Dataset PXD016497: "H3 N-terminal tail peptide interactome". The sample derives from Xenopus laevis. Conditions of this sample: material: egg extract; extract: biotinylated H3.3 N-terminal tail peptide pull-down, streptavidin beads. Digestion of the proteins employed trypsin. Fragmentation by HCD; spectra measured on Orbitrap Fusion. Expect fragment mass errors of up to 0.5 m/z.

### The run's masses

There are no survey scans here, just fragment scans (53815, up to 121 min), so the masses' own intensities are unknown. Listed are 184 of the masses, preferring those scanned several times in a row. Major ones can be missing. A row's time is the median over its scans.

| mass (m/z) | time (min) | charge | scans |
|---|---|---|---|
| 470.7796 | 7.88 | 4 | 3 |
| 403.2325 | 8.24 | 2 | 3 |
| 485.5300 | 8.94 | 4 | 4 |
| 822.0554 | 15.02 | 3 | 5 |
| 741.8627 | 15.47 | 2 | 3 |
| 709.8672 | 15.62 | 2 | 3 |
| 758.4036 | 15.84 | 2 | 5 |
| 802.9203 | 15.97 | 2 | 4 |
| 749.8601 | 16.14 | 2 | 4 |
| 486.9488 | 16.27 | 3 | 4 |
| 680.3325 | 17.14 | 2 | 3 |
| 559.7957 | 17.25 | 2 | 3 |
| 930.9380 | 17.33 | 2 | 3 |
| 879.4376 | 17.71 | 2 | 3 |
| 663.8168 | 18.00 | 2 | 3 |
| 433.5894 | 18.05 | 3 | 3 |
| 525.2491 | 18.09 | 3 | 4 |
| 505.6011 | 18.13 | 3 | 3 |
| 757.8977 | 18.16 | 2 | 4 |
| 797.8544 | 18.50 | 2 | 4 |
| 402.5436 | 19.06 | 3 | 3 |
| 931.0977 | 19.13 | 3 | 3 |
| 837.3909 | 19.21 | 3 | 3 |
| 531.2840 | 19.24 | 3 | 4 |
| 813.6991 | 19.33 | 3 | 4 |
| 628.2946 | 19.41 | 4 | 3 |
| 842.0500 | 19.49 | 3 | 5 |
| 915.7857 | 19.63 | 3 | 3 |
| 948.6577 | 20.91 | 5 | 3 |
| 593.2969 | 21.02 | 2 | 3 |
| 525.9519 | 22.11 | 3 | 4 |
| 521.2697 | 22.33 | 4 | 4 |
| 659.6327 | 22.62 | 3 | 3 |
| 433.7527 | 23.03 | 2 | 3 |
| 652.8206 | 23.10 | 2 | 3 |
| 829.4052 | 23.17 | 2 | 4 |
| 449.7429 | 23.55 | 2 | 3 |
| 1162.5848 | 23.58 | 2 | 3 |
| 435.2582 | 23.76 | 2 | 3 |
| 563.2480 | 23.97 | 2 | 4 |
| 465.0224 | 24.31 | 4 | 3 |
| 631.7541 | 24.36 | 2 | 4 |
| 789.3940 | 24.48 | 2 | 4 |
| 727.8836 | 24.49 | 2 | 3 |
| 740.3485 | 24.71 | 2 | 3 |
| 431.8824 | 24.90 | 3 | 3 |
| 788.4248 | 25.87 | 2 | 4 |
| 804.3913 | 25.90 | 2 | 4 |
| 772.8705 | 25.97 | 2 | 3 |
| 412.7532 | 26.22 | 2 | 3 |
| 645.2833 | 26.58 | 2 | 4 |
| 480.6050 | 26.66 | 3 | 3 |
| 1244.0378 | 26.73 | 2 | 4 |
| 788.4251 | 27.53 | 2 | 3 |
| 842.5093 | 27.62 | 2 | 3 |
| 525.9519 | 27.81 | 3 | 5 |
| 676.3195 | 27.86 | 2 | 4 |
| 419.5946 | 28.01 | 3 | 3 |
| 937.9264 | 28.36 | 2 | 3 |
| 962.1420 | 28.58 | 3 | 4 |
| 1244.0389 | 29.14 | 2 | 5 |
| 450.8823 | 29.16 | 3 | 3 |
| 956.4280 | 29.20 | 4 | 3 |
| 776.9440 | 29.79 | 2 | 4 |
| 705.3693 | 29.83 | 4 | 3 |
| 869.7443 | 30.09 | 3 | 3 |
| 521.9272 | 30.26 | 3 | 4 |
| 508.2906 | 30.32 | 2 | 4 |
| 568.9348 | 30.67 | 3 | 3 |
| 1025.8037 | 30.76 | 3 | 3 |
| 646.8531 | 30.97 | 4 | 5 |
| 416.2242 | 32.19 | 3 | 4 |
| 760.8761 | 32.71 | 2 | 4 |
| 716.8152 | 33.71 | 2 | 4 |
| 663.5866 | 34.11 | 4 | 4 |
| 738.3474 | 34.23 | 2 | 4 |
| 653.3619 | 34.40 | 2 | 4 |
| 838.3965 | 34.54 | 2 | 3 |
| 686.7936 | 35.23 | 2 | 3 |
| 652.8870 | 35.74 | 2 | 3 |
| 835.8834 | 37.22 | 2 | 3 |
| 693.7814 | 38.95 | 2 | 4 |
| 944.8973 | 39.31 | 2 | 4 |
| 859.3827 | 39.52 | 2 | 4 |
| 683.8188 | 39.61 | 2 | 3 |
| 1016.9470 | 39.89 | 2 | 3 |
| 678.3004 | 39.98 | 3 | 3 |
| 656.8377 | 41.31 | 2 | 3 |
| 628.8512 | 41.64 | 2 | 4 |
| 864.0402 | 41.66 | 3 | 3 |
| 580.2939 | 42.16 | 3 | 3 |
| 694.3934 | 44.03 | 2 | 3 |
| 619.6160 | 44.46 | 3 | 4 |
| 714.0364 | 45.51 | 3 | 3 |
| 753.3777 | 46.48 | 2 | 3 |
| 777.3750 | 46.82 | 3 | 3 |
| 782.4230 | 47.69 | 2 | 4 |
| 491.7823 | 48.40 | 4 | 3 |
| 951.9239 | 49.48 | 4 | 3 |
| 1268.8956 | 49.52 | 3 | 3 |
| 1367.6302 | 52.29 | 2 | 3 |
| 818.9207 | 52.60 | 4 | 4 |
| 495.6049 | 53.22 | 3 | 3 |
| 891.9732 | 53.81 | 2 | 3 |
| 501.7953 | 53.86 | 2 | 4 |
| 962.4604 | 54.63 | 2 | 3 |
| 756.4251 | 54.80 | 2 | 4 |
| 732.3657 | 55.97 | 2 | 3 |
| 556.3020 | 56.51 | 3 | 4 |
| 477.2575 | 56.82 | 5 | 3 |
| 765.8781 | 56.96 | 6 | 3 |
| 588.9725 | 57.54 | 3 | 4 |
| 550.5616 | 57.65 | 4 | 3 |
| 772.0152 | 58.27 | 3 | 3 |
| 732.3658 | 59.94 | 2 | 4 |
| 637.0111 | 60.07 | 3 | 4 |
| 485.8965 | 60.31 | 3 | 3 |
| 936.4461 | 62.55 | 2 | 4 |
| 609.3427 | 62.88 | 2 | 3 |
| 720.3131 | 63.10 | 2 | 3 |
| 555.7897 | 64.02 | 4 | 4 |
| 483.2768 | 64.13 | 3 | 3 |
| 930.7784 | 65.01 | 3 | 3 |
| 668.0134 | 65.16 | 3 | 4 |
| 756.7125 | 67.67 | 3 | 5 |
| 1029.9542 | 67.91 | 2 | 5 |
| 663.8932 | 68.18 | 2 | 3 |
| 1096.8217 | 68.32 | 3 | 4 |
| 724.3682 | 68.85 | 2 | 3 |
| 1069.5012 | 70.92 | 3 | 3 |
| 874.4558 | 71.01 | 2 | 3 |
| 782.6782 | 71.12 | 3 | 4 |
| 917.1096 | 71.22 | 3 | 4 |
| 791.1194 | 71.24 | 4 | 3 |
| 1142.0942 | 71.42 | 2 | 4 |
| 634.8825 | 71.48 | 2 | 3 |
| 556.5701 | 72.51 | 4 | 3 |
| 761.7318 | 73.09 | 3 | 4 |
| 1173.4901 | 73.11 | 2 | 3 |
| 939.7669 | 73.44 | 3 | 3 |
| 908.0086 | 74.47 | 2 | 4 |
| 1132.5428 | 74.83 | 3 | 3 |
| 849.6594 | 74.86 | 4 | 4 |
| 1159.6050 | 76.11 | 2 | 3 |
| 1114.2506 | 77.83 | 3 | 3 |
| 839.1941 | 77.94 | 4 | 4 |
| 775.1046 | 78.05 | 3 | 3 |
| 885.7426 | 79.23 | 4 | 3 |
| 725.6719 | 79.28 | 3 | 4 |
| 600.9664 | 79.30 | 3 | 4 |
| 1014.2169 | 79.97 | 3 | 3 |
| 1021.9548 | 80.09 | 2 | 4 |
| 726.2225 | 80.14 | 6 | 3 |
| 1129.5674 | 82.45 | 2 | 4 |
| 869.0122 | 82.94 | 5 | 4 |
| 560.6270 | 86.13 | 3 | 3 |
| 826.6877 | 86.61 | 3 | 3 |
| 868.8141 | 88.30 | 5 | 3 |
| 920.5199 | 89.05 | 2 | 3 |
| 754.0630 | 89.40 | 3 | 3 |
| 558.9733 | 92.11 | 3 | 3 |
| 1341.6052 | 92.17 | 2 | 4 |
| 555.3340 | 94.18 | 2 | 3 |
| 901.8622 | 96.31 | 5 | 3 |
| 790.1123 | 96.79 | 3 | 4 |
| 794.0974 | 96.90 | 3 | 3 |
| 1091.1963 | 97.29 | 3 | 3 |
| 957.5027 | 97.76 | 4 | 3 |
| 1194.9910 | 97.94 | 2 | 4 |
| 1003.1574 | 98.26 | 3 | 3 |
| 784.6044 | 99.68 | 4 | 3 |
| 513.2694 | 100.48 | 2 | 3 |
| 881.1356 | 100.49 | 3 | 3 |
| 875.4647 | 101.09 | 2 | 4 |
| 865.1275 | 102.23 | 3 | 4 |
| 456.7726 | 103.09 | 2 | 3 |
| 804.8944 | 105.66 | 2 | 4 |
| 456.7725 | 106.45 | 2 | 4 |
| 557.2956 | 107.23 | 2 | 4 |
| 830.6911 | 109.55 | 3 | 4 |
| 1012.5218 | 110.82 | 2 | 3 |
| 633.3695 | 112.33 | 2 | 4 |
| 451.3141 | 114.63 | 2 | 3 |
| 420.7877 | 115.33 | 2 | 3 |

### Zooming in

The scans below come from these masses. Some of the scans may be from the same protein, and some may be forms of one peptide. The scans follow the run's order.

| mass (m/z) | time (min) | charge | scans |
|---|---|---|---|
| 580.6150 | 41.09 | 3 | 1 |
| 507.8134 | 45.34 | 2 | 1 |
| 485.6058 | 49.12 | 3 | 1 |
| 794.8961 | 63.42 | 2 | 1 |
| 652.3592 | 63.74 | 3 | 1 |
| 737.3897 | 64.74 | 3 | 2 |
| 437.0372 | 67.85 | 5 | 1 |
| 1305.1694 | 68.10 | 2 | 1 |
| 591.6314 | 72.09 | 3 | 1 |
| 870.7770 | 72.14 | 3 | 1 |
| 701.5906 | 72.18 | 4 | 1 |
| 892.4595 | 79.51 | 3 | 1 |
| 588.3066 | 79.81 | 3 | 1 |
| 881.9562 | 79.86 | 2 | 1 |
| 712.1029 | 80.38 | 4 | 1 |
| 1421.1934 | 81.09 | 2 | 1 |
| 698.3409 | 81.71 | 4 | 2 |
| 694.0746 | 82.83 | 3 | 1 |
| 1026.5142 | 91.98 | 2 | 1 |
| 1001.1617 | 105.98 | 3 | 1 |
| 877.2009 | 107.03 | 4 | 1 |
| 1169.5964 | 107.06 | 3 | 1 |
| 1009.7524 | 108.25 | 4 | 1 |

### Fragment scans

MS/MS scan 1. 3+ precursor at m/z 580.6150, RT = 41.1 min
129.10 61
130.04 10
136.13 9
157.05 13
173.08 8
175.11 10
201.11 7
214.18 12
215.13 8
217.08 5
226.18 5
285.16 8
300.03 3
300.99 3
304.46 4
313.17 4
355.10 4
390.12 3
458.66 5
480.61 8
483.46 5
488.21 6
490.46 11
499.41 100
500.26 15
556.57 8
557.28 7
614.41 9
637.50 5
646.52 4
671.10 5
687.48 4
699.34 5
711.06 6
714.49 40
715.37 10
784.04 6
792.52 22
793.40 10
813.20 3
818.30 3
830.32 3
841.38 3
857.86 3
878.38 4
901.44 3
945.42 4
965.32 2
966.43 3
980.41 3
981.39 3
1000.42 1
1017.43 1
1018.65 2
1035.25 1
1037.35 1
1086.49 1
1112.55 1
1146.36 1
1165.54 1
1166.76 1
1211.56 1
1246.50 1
Annotation: a2 129.10 | imm. Y 136.13 | b2 or y1-H2O 157.05 | y1 175.11 | b3 214.18 | a4 285.16 | y7-H2O²⁺ 490.46 | y7²⁺ 499.41 | y9²⁺ 614.41 | y10²⁺ 671.10 | y11²⁺ 714.49 | y13²⁺ 792.52 | y7-NH3 980.41 | y7-NH3 iso1 981.39 | y8 1112.55 | b12 1246.50
What it could be:
  GVGVSLDDPYENYRR [99%]

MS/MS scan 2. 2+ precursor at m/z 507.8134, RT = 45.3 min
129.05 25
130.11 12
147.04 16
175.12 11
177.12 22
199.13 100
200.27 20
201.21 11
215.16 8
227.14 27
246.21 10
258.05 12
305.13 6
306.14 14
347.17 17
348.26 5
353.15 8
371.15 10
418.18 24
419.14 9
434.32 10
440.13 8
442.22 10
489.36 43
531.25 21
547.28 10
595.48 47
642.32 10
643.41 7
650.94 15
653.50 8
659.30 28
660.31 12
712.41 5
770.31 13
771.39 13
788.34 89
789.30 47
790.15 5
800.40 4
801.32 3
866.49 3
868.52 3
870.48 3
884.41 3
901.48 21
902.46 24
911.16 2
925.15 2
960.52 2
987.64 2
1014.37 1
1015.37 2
Annotation: y1-H2O 129.05 | y1 147.04 | a2 199.13 | b2 227.14 | y2 246.21 | y3 347.17 | y4 418.18 | y4 iso1 419.14 | y8-H2O²⁺ 442.22 | y5 531.25 | y6-NH3 642.32 | y6 659.30 | y6 iso1 660.31 | y7-H2O 770.31 | y7 788.34 | y7 iso1 789.30 | b8 868.52 | y8-NH3 884.41 | y8 901.48
What it could be:
  LLEQLATVK [95%]

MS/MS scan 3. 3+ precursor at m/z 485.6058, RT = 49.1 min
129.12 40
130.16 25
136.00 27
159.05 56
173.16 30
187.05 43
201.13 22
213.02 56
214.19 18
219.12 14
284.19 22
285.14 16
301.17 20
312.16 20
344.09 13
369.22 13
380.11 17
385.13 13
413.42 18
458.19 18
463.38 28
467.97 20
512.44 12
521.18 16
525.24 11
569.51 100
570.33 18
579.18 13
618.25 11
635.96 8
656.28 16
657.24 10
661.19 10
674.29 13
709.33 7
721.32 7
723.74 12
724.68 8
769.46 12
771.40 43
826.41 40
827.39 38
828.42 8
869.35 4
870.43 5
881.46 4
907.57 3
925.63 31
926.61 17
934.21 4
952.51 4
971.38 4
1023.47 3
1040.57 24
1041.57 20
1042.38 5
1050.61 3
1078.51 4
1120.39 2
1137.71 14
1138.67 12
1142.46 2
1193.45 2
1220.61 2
Annotation: y1-H2O 129.12 | a2 159.05 | b2 187.05 | y3-NH3 284.19 | y3 301.17 | b7²⁺ 344.09 | y11³⁺ 380.11 | y7²⁺ 385.13 | y9²⁺ 463.38 | y10²⁺ 521.18 | y5-NH3 525.24 | y11²⁺ 569.51 | y6 656.28 | y7 769.46 | y8 826.41 | y9-H2O 907.57 | y9 925.63 | y9 iso1 926.61 | y10-NH3 1023.47 | y10 1040.57 | y11 1137.71 | y11 iso1 1138.67
What it could be:
  VSMPDVGLNLKGPK [99%]

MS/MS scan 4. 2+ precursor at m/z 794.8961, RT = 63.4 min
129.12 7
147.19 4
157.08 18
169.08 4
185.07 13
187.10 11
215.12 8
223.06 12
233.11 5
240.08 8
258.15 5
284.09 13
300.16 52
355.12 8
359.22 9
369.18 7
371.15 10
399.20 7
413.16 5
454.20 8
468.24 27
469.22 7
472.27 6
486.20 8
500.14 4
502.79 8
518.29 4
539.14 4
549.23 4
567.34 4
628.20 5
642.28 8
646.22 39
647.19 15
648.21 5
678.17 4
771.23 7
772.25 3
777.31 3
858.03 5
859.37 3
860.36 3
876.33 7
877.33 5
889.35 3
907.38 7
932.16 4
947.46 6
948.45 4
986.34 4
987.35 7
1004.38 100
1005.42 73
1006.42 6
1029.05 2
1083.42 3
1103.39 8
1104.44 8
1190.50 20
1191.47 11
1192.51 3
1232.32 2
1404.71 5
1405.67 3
Annotation: y1-H2O 129.12 | y1 147.19 | a2 157.08 | b2 185.07 | b3 300.16 | a4 371.15 | b4 399.20 | y8²⁺ 454.20 | b5-H2O 468.24 | b5 486.20 | y9²⁺ 502.79 | y5 549.23 | b6-H2O 567.34 | y6-H2O 628.20 | y6 646.22 | y6 iso1 647.19 | y8-H2O 889.35 | y8 907.38 | y9-H2O 986.34 | y9-NH3 987.35 | y9 1004.38 | y9 iso1 1005.42 | y10 1103.39 | y11 1190.50 | y11 iso1 1191.47 | y13 1404.71 | y13 iso1 1405.67
What it could be:
  AIDVSVPNFPADESK [99%]

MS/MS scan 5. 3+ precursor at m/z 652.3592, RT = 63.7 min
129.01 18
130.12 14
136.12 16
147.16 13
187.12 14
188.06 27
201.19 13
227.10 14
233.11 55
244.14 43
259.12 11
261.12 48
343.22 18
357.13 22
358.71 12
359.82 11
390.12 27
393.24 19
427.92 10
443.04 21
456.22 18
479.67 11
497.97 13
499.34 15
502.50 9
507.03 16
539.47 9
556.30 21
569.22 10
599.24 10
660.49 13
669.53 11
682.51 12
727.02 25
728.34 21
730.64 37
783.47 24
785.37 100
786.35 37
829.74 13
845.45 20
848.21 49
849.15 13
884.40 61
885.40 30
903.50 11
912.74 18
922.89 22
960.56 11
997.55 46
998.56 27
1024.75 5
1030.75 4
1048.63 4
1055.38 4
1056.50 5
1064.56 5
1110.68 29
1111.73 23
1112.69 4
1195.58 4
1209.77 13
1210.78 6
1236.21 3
Annotation: y1-H2O 129.01 | y1 147.16 | y2-NH3 227.10 | a2 233.11 | y2 244.14 | b2 261.12 | y3 343.22 | b3 390.12 | y8²⁺ 393.24 | y9²⁺ 443.04 | y4 499.34 | y11²⁺ 556.30 | y13-H2O²⁺ 660.49 | y13²⁺ or b13-H2O²⁺ 669.53 | y14²⁺ 727.02 | y7 728.34 | y15²⁺ 783.47 | y8 785.37 | y8 iso1 786.35 | b7 845.45 | y16²⁺ 848.21 | y9 884.40 | y9 iso1 885.40 | y17-H2O²⁺ 903.50 | y17²⁺ 912.74 | y10 997.55 | y10 iso1 998.56 | y11 1110.68 | y11 iso1 1111.73 | y12 1209.77 | y12 iso1 1210.78
What it could be:
  MEEIDQVILVGGATRVPK [99%]

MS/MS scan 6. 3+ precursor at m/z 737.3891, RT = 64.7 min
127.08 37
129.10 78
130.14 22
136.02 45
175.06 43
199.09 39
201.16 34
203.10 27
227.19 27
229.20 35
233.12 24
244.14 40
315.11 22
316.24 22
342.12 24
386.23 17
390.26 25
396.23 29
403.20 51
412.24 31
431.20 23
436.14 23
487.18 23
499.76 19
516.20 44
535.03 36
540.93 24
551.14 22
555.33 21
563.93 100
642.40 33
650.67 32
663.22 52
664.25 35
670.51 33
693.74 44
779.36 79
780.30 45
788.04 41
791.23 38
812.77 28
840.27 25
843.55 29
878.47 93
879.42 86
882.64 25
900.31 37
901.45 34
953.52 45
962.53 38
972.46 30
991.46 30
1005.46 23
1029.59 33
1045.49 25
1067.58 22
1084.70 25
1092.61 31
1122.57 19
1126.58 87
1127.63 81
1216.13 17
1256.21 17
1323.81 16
Annotation: y1-H2O 129.10 | a2 201.16 | y2-NH3 227.19 | b2 229.20 | y2 244.14 | a4 386.23 | b4-H2O 396.23 | b8²⁺ 436.14 | y5 487.18 | y11²⁺ 563.93 | b6 642.40 | y8 843.55 | y9 900.31 | b9-H2O 953.52 | y19²⁺ 991.46 | y10 1029.59 | b10-NH3 1067.58 | b10 1084.70 | y11 1126.58
What it could be:
  VEGKDIDITLPEGQIDVSGPK [99%]

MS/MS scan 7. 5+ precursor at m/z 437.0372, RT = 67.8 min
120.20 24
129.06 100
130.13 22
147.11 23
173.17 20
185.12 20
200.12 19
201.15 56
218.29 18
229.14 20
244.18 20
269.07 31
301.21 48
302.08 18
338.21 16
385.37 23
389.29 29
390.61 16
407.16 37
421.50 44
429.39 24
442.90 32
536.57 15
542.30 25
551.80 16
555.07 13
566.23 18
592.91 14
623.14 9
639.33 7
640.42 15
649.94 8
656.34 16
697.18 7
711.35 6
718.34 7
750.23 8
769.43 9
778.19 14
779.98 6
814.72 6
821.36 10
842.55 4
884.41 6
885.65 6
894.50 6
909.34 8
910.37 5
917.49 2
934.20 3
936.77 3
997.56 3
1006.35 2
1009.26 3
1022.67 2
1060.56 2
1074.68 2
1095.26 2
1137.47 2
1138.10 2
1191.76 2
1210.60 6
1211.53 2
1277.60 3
Annotation: y1-H2O 129.06 | y1 147.11 | y2 244.18 | y3 301.21 | y7²⁺ 385.37 | b3-H2O 389.29 | b3 407.16 | b7²⁺ 421.50 | y4 429.39 | y8²⁺ 442.90 | y5 542.30 | b10²⁺ 592.91 | y6-NH3 639.33 | b11-H2O²⁺ 640.42 | y6 656.34 | y7 769.43 | y8 884.41 | y9 997.56 | y11-H2O 1191.76
What it could be:
  FKMPSLHMPDIDLNLKGPK [50%]
  FKMPSLHMPDLDLNLKGPK [50%]

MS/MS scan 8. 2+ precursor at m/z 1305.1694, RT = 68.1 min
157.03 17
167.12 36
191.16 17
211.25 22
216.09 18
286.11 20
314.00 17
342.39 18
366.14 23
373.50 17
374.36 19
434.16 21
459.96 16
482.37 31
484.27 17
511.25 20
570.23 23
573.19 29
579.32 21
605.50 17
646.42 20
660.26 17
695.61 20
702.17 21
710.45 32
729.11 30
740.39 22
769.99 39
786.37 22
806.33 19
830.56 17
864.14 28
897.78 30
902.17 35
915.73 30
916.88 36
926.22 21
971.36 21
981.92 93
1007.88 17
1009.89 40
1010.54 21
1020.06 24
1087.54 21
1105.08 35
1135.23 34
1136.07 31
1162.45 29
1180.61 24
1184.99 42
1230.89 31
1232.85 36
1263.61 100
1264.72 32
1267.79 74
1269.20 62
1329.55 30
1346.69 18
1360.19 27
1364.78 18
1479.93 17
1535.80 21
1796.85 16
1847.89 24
Annotation: a2 191.16 | y3 373.50 | y5 573.19 | y11 1263.61 | y11 iso1 1264.72 | b14-NH3 1329.55 | b14 1346.69 | y12 1364.78
What it could be:
  AFSGGNDNPTNGLTPHQSQILSLIK [90%]

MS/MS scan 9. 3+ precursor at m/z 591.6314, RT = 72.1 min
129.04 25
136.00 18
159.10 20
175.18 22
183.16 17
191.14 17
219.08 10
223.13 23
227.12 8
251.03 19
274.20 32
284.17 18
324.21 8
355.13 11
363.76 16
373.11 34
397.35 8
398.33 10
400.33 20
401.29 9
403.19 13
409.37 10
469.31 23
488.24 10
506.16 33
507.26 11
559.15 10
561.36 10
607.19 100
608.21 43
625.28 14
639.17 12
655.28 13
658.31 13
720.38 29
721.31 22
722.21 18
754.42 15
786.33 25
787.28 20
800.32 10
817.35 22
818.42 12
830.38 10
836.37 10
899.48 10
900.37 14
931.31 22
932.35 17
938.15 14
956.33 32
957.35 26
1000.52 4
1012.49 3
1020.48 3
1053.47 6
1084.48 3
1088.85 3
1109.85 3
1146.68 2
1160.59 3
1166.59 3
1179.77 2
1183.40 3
Annotation: imm. W 159.10 | y1 175.18 | a2 191.14 | b2 219.08 | y2 274.20 | y3 403.19 | y7²⁺ 409.37 | b4 469.31 | y4-H2O 488.24 | y4 506.16 | y4 iso1 507.26 | y5 607.19 | y5 iso1 608.21 | b11-H2O²⁺ 625.28 | b5 655.28 | y6 720.38 | b6 754.42 | b14²⁺ or y7-NH3 800.32 | y7 817.35 | y7 iso1 818.42 | b8 956.33 | b9 1053.47 | b10 1166.59
What it could be:
  AFIHWVSDPLTCEVR [99%]

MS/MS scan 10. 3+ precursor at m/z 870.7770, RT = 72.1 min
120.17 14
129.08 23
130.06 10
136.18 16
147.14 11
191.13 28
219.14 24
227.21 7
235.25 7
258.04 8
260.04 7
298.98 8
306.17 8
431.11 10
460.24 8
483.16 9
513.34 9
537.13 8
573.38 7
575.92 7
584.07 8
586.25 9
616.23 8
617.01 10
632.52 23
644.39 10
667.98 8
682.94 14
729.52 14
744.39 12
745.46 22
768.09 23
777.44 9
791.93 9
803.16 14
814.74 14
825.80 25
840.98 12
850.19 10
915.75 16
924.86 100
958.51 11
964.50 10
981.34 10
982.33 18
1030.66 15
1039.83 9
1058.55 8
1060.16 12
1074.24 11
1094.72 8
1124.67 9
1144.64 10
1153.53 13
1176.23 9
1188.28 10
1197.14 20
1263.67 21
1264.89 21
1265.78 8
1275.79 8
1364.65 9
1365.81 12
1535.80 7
Relative to scan 8, the neutral mass is about 0.98 Da heavier. The peaks in common include that scan's y5, y11 and y12.
Annotation: imm. F 120.17 | y1-H2O 129.08 | y1 147.14 | a2 191.13 | b2 219.14 | y2 260.04 | b3 306.17 | y4 460.24 | y5 573.38 | y10²⁺ 584.07 | y17³⁺ 617.01 | y11²⁺ 632.52 | y12²⁺ 682.94 | y14²⁺ 768.09 | y7 814.74 | y15²⁺ 825.80 | y17-H2O²⁺ 915.75 | y17²⁺ 924.86 | b11-H2O 1058.55 | y21²⁺ 1124.67 | y22²⁺ 1153.53 | b23²⁺ 1176.23 | y11 1263.67 | y12 1364.65
What it could be:
  AFSGGNDNPTN[+0.9840]GLTPHQSQILSLIK [80%]
  AFSGGNDNPTNGLTPHQ[+0.9840]SQILSLIK [15%]

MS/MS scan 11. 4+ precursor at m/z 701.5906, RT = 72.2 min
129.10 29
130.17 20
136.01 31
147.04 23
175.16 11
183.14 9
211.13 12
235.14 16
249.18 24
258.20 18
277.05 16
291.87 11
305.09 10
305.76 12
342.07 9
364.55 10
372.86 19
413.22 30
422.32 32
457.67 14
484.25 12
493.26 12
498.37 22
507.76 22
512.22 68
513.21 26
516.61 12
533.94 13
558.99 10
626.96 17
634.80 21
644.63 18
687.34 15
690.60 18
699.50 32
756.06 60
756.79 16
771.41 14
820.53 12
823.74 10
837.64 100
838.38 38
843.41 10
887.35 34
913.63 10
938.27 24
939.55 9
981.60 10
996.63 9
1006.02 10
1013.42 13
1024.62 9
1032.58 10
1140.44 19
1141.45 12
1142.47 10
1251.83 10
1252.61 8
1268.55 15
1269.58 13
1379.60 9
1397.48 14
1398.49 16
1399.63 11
Annotation: y1-H2O 129.10 | imm. Y 136.01 | y1 147.04 | b6²⁺ 305.09 | b3 342.07 | b4 413.22 | b8²⁺ 422.32 | b5 512.22 | b5 iso1 513.21 | y10²⁺ 634.80 | y11²⁺ 699.50 | y12²⁺ 756.06 | y13²⁺ 837.64 | b8 843.41 | y14²⁺ 887.35 | y7 938.27 | b10-H2O 1013.42 | y17²⁺ 1024.62 | y9 1140.44 | y9 iso1 1141.45 | y10 1268.55 | y10 iso1 1269.58 | y11-H2O 1379.60 | y11 1397.48
What it could be:
  GFHAVPFSSTVYIEQSDFREVMEK [99%]

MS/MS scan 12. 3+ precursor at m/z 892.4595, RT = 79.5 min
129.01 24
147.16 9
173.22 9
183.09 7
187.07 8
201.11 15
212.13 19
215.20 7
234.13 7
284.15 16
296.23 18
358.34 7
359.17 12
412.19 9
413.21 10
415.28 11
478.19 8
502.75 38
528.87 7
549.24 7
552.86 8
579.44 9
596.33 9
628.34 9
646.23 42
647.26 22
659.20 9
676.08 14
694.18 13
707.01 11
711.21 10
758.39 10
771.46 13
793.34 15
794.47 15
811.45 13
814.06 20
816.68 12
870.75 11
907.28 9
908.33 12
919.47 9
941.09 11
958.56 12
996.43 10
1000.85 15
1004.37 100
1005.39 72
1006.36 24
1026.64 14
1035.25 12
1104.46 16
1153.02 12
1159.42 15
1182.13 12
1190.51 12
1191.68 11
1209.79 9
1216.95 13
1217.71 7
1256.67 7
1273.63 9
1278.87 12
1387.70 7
Compared with scan 4, the neutral mass is about 1086.58 Da heavier. Shared peaks include that scan's y1, y5, y6, y8, y9, y9²⁺ and y11.
Annotation: y1-H2O 129.01 | y1 147.16 | b2-H2O 183.09 | b2 201.11 | y2 234.13 | b3-H2O 296.23 | b4 415.28 | y4 478.19 | y9²⁺ 502.75 | y5 549.24 | y6 646.23 | y6 iso1 647.26 | b6-NH3 659.20 | y7 793.34 | y8 907.28 | y19²⁺ 1000.85 | y9 1004.37 | y9 iso1 1005.39 | y11 1190.51 | y13-NH3 1387.70
What it could be:
  VTITNFPADKAIDVSVPNFPADESK [99%]

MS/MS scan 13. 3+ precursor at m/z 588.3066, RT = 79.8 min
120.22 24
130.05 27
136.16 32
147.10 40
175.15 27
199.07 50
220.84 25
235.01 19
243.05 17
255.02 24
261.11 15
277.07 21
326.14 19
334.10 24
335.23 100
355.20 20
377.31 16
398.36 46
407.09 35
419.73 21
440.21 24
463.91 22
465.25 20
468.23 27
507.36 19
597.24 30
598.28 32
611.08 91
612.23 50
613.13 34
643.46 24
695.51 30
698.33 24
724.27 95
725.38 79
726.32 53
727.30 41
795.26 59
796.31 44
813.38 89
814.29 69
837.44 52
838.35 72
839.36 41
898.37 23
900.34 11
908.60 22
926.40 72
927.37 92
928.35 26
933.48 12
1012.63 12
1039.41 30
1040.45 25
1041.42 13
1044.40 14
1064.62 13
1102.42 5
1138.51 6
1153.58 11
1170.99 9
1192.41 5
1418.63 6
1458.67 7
Annotation: imm. F 120.22 | y1-NH3 130.05 | y1 147.10 | b2-NH3 255.02 | y2-NH3 261.11 | y3 335.23 | b7-H2O²⁺ 398.36 | b7²⁺ 407.09 | y7²⁺ 419.73 | a4 440.21 | b8²⁺ 463.91 | b4 468.23 | b5 597.24 | y5 611.08 | a6 or y12²⁺ 698.33 | y6 724.27 | b7 813.38 | y7 837.44 | b8 926.40 | y8-NH3 933.48 | b9 1039.41
What it could be:
  DRPVEESLLLFEGMK [99%]

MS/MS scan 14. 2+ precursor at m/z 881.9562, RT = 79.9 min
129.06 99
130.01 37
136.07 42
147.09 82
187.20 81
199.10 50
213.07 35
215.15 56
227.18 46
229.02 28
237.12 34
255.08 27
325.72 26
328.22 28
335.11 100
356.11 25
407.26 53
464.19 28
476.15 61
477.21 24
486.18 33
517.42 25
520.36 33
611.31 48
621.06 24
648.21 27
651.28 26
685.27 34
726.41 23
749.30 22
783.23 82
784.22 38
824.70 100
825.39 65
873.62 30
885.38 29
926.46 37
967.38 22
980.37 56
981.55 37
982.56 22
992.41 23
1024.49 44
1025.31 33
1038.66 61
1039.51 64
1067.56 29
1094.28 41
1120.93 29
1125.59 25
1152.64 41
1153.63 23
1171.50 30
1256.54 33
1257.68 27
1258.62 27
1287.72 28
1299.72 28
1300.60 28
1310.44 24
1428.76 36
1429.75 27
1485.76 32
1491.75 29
The same neutral mass as scan 13, at another charge and at about the same time. The peaks in common include scan 13's b7²⁺, b8, b9, y1, y3 and y5.
Annotation: y1-H2O 129.06 | y1 147.09 | b2-NH3 255.08 | y3 335.11 | b7²⁺ 407.26 | y4 464.19 | b9²⁺ 520.36 | y5 611.31 | y11²⁺ 648.21 | b6 726.41 | y14²⁺ 824.70 | b8 926.46 | b9 1039.51 | b10 1152.64 | b10 iso1 1153.63 | b11 1299.72 | b11 iso1 1300.60 | b12 1428.76 | b12 iso1 1429.75 | b13 1485.76 | y13 1491.75
What it could be:
  DRPVEESLLLFEGMK [99%]

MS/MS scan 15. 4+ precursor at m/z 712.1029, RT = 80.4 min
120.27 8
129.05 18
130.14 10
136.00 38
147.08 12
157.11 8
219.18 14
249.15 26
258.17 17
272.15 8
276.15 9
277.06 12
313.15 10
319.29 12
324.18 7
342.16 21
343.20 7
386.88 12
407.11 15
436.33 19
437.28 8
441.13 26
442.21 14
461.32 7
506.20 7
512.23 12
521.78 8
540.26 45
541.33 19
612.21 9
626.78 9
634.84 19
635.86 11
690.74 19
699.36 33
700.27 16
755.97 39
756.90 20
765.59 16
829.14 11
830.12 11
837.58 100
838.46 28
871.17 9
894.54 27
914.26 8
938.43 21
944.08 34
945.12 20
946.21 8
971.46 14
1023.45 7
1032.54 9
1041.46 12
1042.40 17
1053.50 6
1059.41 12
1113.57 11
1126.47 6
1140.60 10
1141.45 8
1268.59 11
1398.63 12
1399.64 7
Annotation: y1-H2O 129.05 | imm. Y 136.00 | y1 147.08 | y2-H2O 258.17 | y2 276.15 | b6²⁺ 319.29 | b3-H2O 324.18 | b3 342.16 | y3 407.11 | b8²⁺ 436.33 | b4 441.13 | y4 506.20 | a5 512.23 | b5 540.26 | b5 iso1 541.33 | y10²⁺ 634.84 | y11²⁺ 699.36 | y12²⁺ 755.97 | y13²⁺ 837.58 | y7 938.43 | y15²⁺ 944.08 | y17-NH3²⁺ 1023.45 | b10-H2O 1041.46 | y8 1053.50 | b10 1059.41 | y9 1140.60 | y9 iso1 1141.45 | y10 1268.59
What it could be:
  GFHVVPFSSTIYIEQSDFREVMEK [99%]

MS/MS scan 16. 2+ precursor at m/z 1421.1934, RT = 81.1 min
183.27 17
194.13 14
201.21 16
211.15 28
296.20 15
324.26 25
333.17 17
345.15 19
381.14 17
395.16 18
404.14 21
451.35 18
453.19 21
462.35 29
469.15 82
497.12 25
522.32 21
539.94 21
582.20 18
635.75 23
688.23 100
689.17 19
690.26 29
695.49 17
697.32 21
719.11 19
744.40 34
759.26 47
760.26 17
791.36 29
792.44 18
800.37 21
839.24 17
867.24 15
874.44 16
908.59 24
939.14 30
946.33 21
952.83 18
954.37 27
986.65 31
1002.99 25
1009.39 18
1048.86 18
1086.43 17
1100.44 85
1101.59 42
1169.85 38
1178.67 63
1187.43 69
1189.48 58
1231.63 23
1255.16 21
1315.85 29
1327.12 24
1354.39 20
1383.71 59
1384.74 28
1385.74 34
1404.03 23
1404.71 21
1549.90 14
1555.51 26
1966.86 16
Annotation: b2 201.21 | y4 462.35 | b6-H2O 469.15 | y6 688.23 | y6 iso1 689.17 | b8 697.32 | y7 759.26 | y7 iso1 760.26 | y8 874.44 | y17²⁺ 908.59 | y10 1100.44 | y10 iso1 1101.59 | y11 1187.43 | y13 1383.71 | y13 iso1 1384.74 | y15 or b16 1555.51
What it could be:
  SLGTGAPIIESPYGDPVSPEDAPESISR [90%]

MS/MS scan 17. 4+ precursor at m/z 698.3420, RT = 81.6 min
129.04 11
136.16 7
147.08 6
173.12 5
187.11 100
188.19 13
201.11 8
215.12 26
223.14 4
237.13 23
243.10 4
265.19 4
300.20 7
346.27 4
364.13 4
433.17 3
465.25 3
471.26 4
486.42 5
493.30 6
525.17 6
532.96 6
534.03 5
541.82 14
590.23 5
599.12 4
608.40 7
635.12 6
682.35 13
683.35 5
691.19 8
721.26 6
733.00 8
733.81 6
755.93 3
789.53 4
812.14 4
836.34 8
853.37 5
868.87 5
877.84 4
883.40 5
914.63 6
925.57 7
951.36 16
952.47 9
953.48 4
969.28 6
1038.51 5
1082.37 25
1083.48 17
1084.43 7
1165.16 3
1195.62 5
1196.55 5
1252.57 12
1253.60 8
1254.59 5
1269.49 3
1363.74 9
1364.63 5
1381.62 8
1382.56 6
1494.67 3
Annotation: y1-H2O 129.04 | y1 147.08 | a2 187.11 | y2-NH3 201.11 | b2 215.12 | a3 300.20 | y3 346.27 | b5 486.42 | y4 493.30 | y9²⁺ or y14³⁺ 541.82 | y5-H2O 590.23 | y5 608.40 | y12-H2O²⁺ 682.35 | y12²⁺ 691.19 | y6 721.26 | y7 836.34 | y8 951.36 | y8 iso1 952.47 | y9 1082.37 | y9 iso1 1083.48 | y10 1195.62 | y11 1252.57 | y11 iso1 1253.60 | y12-H2O 1363.74 | y12 1381.62 | y12 iso1 1382.56 | y13 1494.67
What it could be:
  TILSANNDHMAQIEGLMDDIDFKAK [99%]

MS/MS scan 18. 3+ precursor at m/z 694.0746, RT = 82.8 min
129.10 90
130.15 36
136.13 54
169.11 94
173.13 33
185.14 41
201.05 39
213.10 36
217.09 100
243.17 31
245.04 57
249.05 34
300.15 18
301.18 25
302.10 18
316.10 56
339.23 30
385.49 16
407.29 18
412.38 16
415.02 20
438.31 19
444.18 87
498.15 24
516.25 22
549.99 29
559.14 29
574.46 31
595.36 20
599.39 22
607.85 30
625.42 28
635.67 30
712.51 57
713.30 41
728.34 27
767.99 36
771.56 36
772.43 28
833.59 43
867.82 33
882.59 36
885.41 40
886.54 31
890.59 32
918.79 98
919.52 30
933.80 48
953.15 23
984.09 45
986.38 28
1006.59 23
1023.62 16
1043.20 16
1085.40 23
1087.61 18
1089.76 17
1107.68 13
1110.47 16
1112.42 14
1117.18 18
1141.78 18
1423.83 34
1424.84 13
Annotation: y1-H2O 129.10 | a2 217.09 | b2 245.04 | b3 316.10 | y4 444.18 | b9²⁺ 498.15 | y11²⁺ 607.85 | y13²⁺ 712.51 | y15²⁺ 833.59 | b16²⁺ 867.82 | y8 885.41 | y17²⁺ 918.79 | y18²⁺ 984.09 | y9 986.38 | y13 1423.83 | y13 iso1 1424.84
What it could be:
  IMAVLEPLKVTITNLPAEK [99%]

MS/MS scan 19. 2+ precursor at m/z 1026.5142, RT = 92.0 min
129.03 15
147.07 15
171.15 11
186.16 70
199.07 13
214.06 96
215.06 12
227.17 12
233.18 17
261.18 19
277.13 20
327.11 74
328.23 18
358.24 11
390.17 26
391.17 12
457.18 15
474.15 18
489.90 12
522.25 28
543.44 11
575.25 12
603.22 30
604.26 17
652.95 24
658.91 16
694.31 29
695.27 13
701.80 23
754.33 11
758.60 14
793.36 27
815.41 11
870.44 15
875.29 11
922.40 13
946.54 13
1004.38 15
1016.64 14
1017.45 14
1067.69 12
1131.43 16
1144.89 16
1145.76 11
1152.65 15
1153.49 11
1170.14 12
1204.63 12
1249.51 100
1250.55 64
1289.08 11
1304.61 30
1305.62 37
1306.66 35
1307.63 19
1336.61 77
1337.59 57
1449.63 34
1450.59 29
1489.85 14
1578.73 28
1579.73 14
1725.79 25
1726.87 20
Annotation: y1-H2O 129.03 | y1 147.07 | a2 186.16 | b2 214.06 | b3 327.11 | y3-NH3 358.24 | b4-NH3 457.18 | b4 474.15 | y4 522.25 | a5 575.25 | b5 603.22 | y6 694.31 | y6 iso1 695.27 | y7 793.36 | y8 922.40 | y12 1336.61 | y12 iso1 1337.59 | y13 1449.63 | y13 iso1 1450.59 | y14 1578.73 | y14 iso1 1579.73 | y15 1725.79 | y15 iso1 1726.87
What it could be:
  NVIFEITPTDEVGDFEVK [99%]

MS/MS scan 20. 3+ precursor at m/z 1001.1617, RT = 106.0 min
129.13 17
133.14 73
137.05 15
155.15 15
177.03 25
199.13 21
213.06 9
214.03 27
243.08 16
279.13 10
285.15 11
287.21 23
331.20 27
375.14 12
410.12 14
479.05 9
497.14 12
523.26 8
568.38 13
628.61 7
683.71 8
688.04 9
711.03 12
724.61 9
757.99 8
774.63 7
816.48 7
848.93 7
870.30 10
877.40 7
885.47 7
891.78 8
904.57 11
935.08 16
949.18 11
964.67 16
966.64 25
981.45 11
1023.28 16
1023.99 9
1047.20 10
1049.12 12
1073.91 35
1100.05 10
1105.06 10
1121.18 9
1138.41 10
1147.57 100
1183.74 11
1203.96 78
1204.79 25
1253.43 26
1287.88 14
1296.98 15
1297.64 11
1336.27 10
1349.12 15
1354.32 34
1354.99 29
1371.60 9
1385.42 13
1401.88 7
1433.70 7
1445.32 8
Annotation: b3 410.12 | b4 497.14 | y11²⁺ 711.03 | b15²⁺ 891.78 | y15²⁺ 966.64 | y16²⁺ 1023.28 | y17²⁺ 1073.91 | y18²⁺ 1147.57 | y19²⁺ 1203.96 | y20²⁺ 1253.43 | y21-H2O²⁺ 1287.88 | y21²⁺ 1296.98 | y22²⁺ 1354.32
What it could be:
  FM[+15.9949]DSVIFTLYNYASNQREEYLLLR [90%]

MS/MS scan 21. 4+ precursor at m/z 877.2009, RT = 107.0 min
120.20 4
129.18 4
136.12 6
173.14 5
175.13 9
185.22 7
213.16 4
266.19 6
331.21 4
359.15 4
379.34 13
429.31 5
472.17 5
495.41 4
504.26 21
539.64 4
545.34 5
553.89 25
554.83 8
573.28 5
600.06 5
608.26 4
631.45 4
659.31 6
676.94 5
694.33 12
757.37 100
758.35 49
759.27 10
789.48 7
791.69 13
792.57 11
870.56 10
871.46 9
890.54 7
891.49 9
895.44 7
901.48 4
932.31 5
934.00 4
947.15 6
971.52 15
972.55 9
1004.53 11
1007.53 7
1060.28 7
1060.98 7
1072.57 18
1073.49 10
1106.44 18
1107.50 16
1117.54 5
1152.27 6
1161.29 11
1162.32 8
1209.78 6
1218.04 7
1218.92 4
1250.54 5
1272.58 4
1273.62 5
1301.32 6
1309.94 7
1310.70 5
Annotation: imm. F 120.20 | y1 175.13 | b2 266.19 | y7²⁺ 379.34 | b9²⁺ 504.26 | b10²⁺ 553.89 | y5 573.28 | b13²⁺ 659.31 | b6 694.33 | y7 757.37 | y7 iso1 758.35 | b15²⁺ 789.48 | y8 870.56 | b17²⁺ 890.54 | b18²⁺ 947.15 | y9 971.52 | y9 iso1 972.55 | b9 1007.53 | y10 1072.57 | y10 iso1 1073.49 | b10 1106.44 | b10 iso1 1107.50 | b21²⁺ 1117.54 | b22²⁺ 1161.29 | y12 1272.58
What it could be:
  HKSPEDPSEVPGGFLSDLNLNSLTTIPSALVDR [99%]

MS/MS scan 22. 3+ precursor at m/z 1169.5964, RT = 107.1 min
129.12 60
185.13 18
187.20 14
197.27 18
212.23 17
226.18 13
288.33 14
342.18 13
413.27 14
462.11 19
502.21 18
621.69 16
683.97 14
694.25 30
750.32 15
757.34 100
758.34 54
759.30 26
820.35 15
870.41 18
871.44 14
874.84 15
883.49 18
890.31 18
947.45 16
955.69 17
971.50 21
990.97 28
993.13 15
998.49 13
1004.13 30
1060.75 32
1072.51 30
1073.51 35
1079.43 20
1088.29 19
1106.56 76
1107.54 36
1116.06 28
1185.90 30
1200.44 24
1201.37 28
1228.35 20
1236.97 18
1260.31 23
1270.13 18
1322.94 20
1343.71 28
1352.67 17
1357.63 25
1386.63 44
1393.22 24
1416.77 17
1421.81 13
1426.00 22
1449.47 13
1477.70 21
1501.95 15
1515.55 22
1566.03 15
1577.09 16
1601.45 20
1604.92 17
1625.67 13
Annotation: y4 502.21 | b6 694.25 | y14²⁺ 750.32 | y7 757.34 | y7 iso1 758.34 | y8 870.41 | b17²⁺ 890.31 | b18²⁺ 947.45 | y9 971.50 | b19²⁺ 1004.13 | b20²⁺ 1060.75 | y10 1072.51 | b10 1106.56 | b10 iso1 1107.54 | y23²⁺ 1200.44 | y13 1386.63 | y30²⁺ 1577.09
What it could be:
  HKSPEDPSEVPGGFLSDLNLNSLTTIPSALVDR with an M+1 precursor [75%]
  HKSPEDPSEVPGGFLSDLN[+0.9840]LNSLTTIPSALVDR [10%]
  something unlisted [15%]

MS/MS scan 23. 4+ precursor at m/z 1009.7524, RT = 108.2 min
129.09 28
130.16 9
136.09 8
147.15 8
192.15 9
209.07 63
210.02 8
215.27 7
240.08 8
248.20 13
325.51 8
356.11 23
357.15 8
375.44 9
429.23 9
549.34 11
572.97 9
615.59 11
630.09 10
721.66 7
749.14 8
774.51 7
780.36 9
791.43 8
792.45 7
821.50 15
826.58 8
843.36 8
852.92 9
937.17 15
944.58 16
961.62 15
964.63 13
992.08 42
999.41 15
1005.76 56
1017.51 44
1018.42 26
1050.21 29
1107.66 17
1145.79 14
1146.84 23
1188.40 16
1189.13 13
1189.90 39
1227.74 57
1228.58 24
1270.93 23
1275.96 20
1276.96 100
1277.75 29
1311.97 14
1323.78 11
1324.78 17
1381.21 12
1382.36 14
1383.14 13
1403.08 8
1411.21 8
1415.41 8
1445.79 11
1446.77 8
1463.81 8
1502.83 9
Annotation: y1-H2O 129.09 | y1 147.15 | b2 209.07 | y2 248.20 | b3 356.11 | b3 iso1 357.15 | y5 549.34 | y7-NH3 774.51 | y14²⁺ 780.36 | y7 791.43 | y9-H2O 999.41 | y9 1017.51 | b19²⁺ 1050.21 | y10 or y31³⁺ 1145.79 | b21²⁺ 1188.40 | y33³⁺ 1227.74 | b24²⁺ 1323.78 | b25²⁺ 1381.21 | y25²⁺ 1411.21 | b26²⁺ 1445.79
What it could be:
  AHFNMDESGLLTLDRVEAVFETVADEKPELESTLTK with an M+1 precursor [98%]

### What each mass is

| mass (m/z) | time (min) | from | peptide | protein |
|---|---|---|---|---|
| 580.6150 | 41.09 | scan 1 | GVGVSLDDPYENYRR | cherp.L |
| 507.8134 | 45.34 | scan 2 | LLEQLATVK | ska2.S |
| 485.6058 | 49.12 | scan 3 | VSMPDVGLNLKGPK | ahnak.L |
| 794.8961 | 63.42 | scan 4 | AIDVSVPNFPADESK | Glutamine--tRNA ligase (A0A974HMJ7) |
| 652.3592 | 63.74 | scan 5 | MEEIDQVILVGGATRVPK | hyou1 |
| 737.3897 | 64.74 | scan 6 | VEGKDIDITLPEGQIDVSGPK | ahnak.L |
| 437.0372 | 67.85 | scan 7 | FKMPSLHMPDIDLNLKGPK (I or L uncertain) | ahnak.L |
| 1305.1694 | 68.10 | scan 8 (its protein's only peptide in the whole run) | AFSGGNDNPTNGLTPHQSQILSLIK | rpa2-a (rests on one peptide) |
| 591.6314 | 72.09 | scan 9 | AFIHWVSDPLTCEVR | Glutamine--tRNA ligase (A0A974HMJ7) |
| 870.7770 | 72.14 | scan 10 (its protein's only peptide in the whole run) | AFSGGNDNPTN[+0.9840]GLTPHQSQILSLIK (site uncertain) | rpa2-a (rests on one peptide) |
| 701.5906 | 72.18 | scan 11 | GFHAVPFSSTVYIEQSDFREVMEK | a variant or close relative of Glutamine--tRNA ligase (A0A974HMJ7) |
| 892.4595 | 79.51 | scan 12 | VTITNFPADKAIDVSVPNFPADESK | a variant or close relative of Glutamine--tRNA ligase (A0A974HMJ7) |
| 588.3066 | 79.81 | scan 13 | DRPVEESLLLFEGMK | Glutamine--tRNA ligase (A0A974HMJ7) |
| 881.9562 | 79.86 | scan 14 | DRPVEESLLLFEGMK | Glutamine--tRNA ligase (A0A974HMJ7) |
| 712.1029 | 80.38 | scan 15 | GFHVVPFSSTIYIEQSDFREVMEK | Glutamine--tRNA ligase (A0A974HMJ7) |
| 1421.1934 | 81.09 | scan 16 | SLGTGAPIIESPYGDPVSPEDAPESISR | cstf2.L |
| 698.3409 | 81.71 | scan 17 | TILSANNDHMAQIEGLMDDIDFKAK | hyou1 |
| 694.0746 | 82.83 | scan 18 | IMAVLEPLKVTITNLPAEK | Glutamine--tRNA ligase (A0A974HMJ7) |
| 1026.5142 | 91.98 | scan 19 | NVIFEITPTDEVGDFEVK | iqgap1.S |
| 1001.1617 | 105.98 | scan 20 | FM[+15.9949]DSVIFTLYNYASNQREEYLLLR | iqgap1.S |
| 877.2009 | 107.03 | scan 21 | HKSPEDPSEVPGGFLSDLNLNSLTTIPSALVDR | a variant or close relative of Glutamine--tRNA ligase (A0A974HMJ7) |
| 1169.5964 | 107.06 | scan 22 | HKSPEDPSEVPGGFLSDLNLNSLTTIPSALVDR with an M+1 precursor (uncertain) | a variant or close relative of Glutamine--tRNA ligase (A0A974HMJ7) |
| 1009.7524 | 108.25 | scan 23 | AHFNMDESGLLTLDRVEAVFETVADEKPELESTLTK with an M+1 precursor | hyou1 |

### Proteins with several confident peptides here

- Scans 3, 6 and 7: 3 peptides of LOW QUALITY PROTEIN: neuroblast differentiation-associated protein AHNAK (ahnak.L, A0A8J1MWV8). These scans cover residues 819-837, 1375-1388 and 1438-1458 of its 6005 residues.
- Scans 4, 9, 11, 12, 13, 14, 15, 18, 21 and 22: 8 peptides of Glutamine--tRNA ligase (XELAEV_18025932mg, A0A974HMJ7) or of its close relatives.
- Scans 5, 17 and 23: 3 peptides of Hypoxia up-regulated protein 1 (hyou1, Q566I3). These scans cover residues 306-330, 362-379 and 529-564 of its 646 residues.
- Scans 19 and 20: 2 peptides of Ras GTPase-activating-like protein IQGAP1 (iqgap1.S, A0A1L8GSR1). These scans cover residues 1001-1024 and 1587-1604 of its 1657 residues.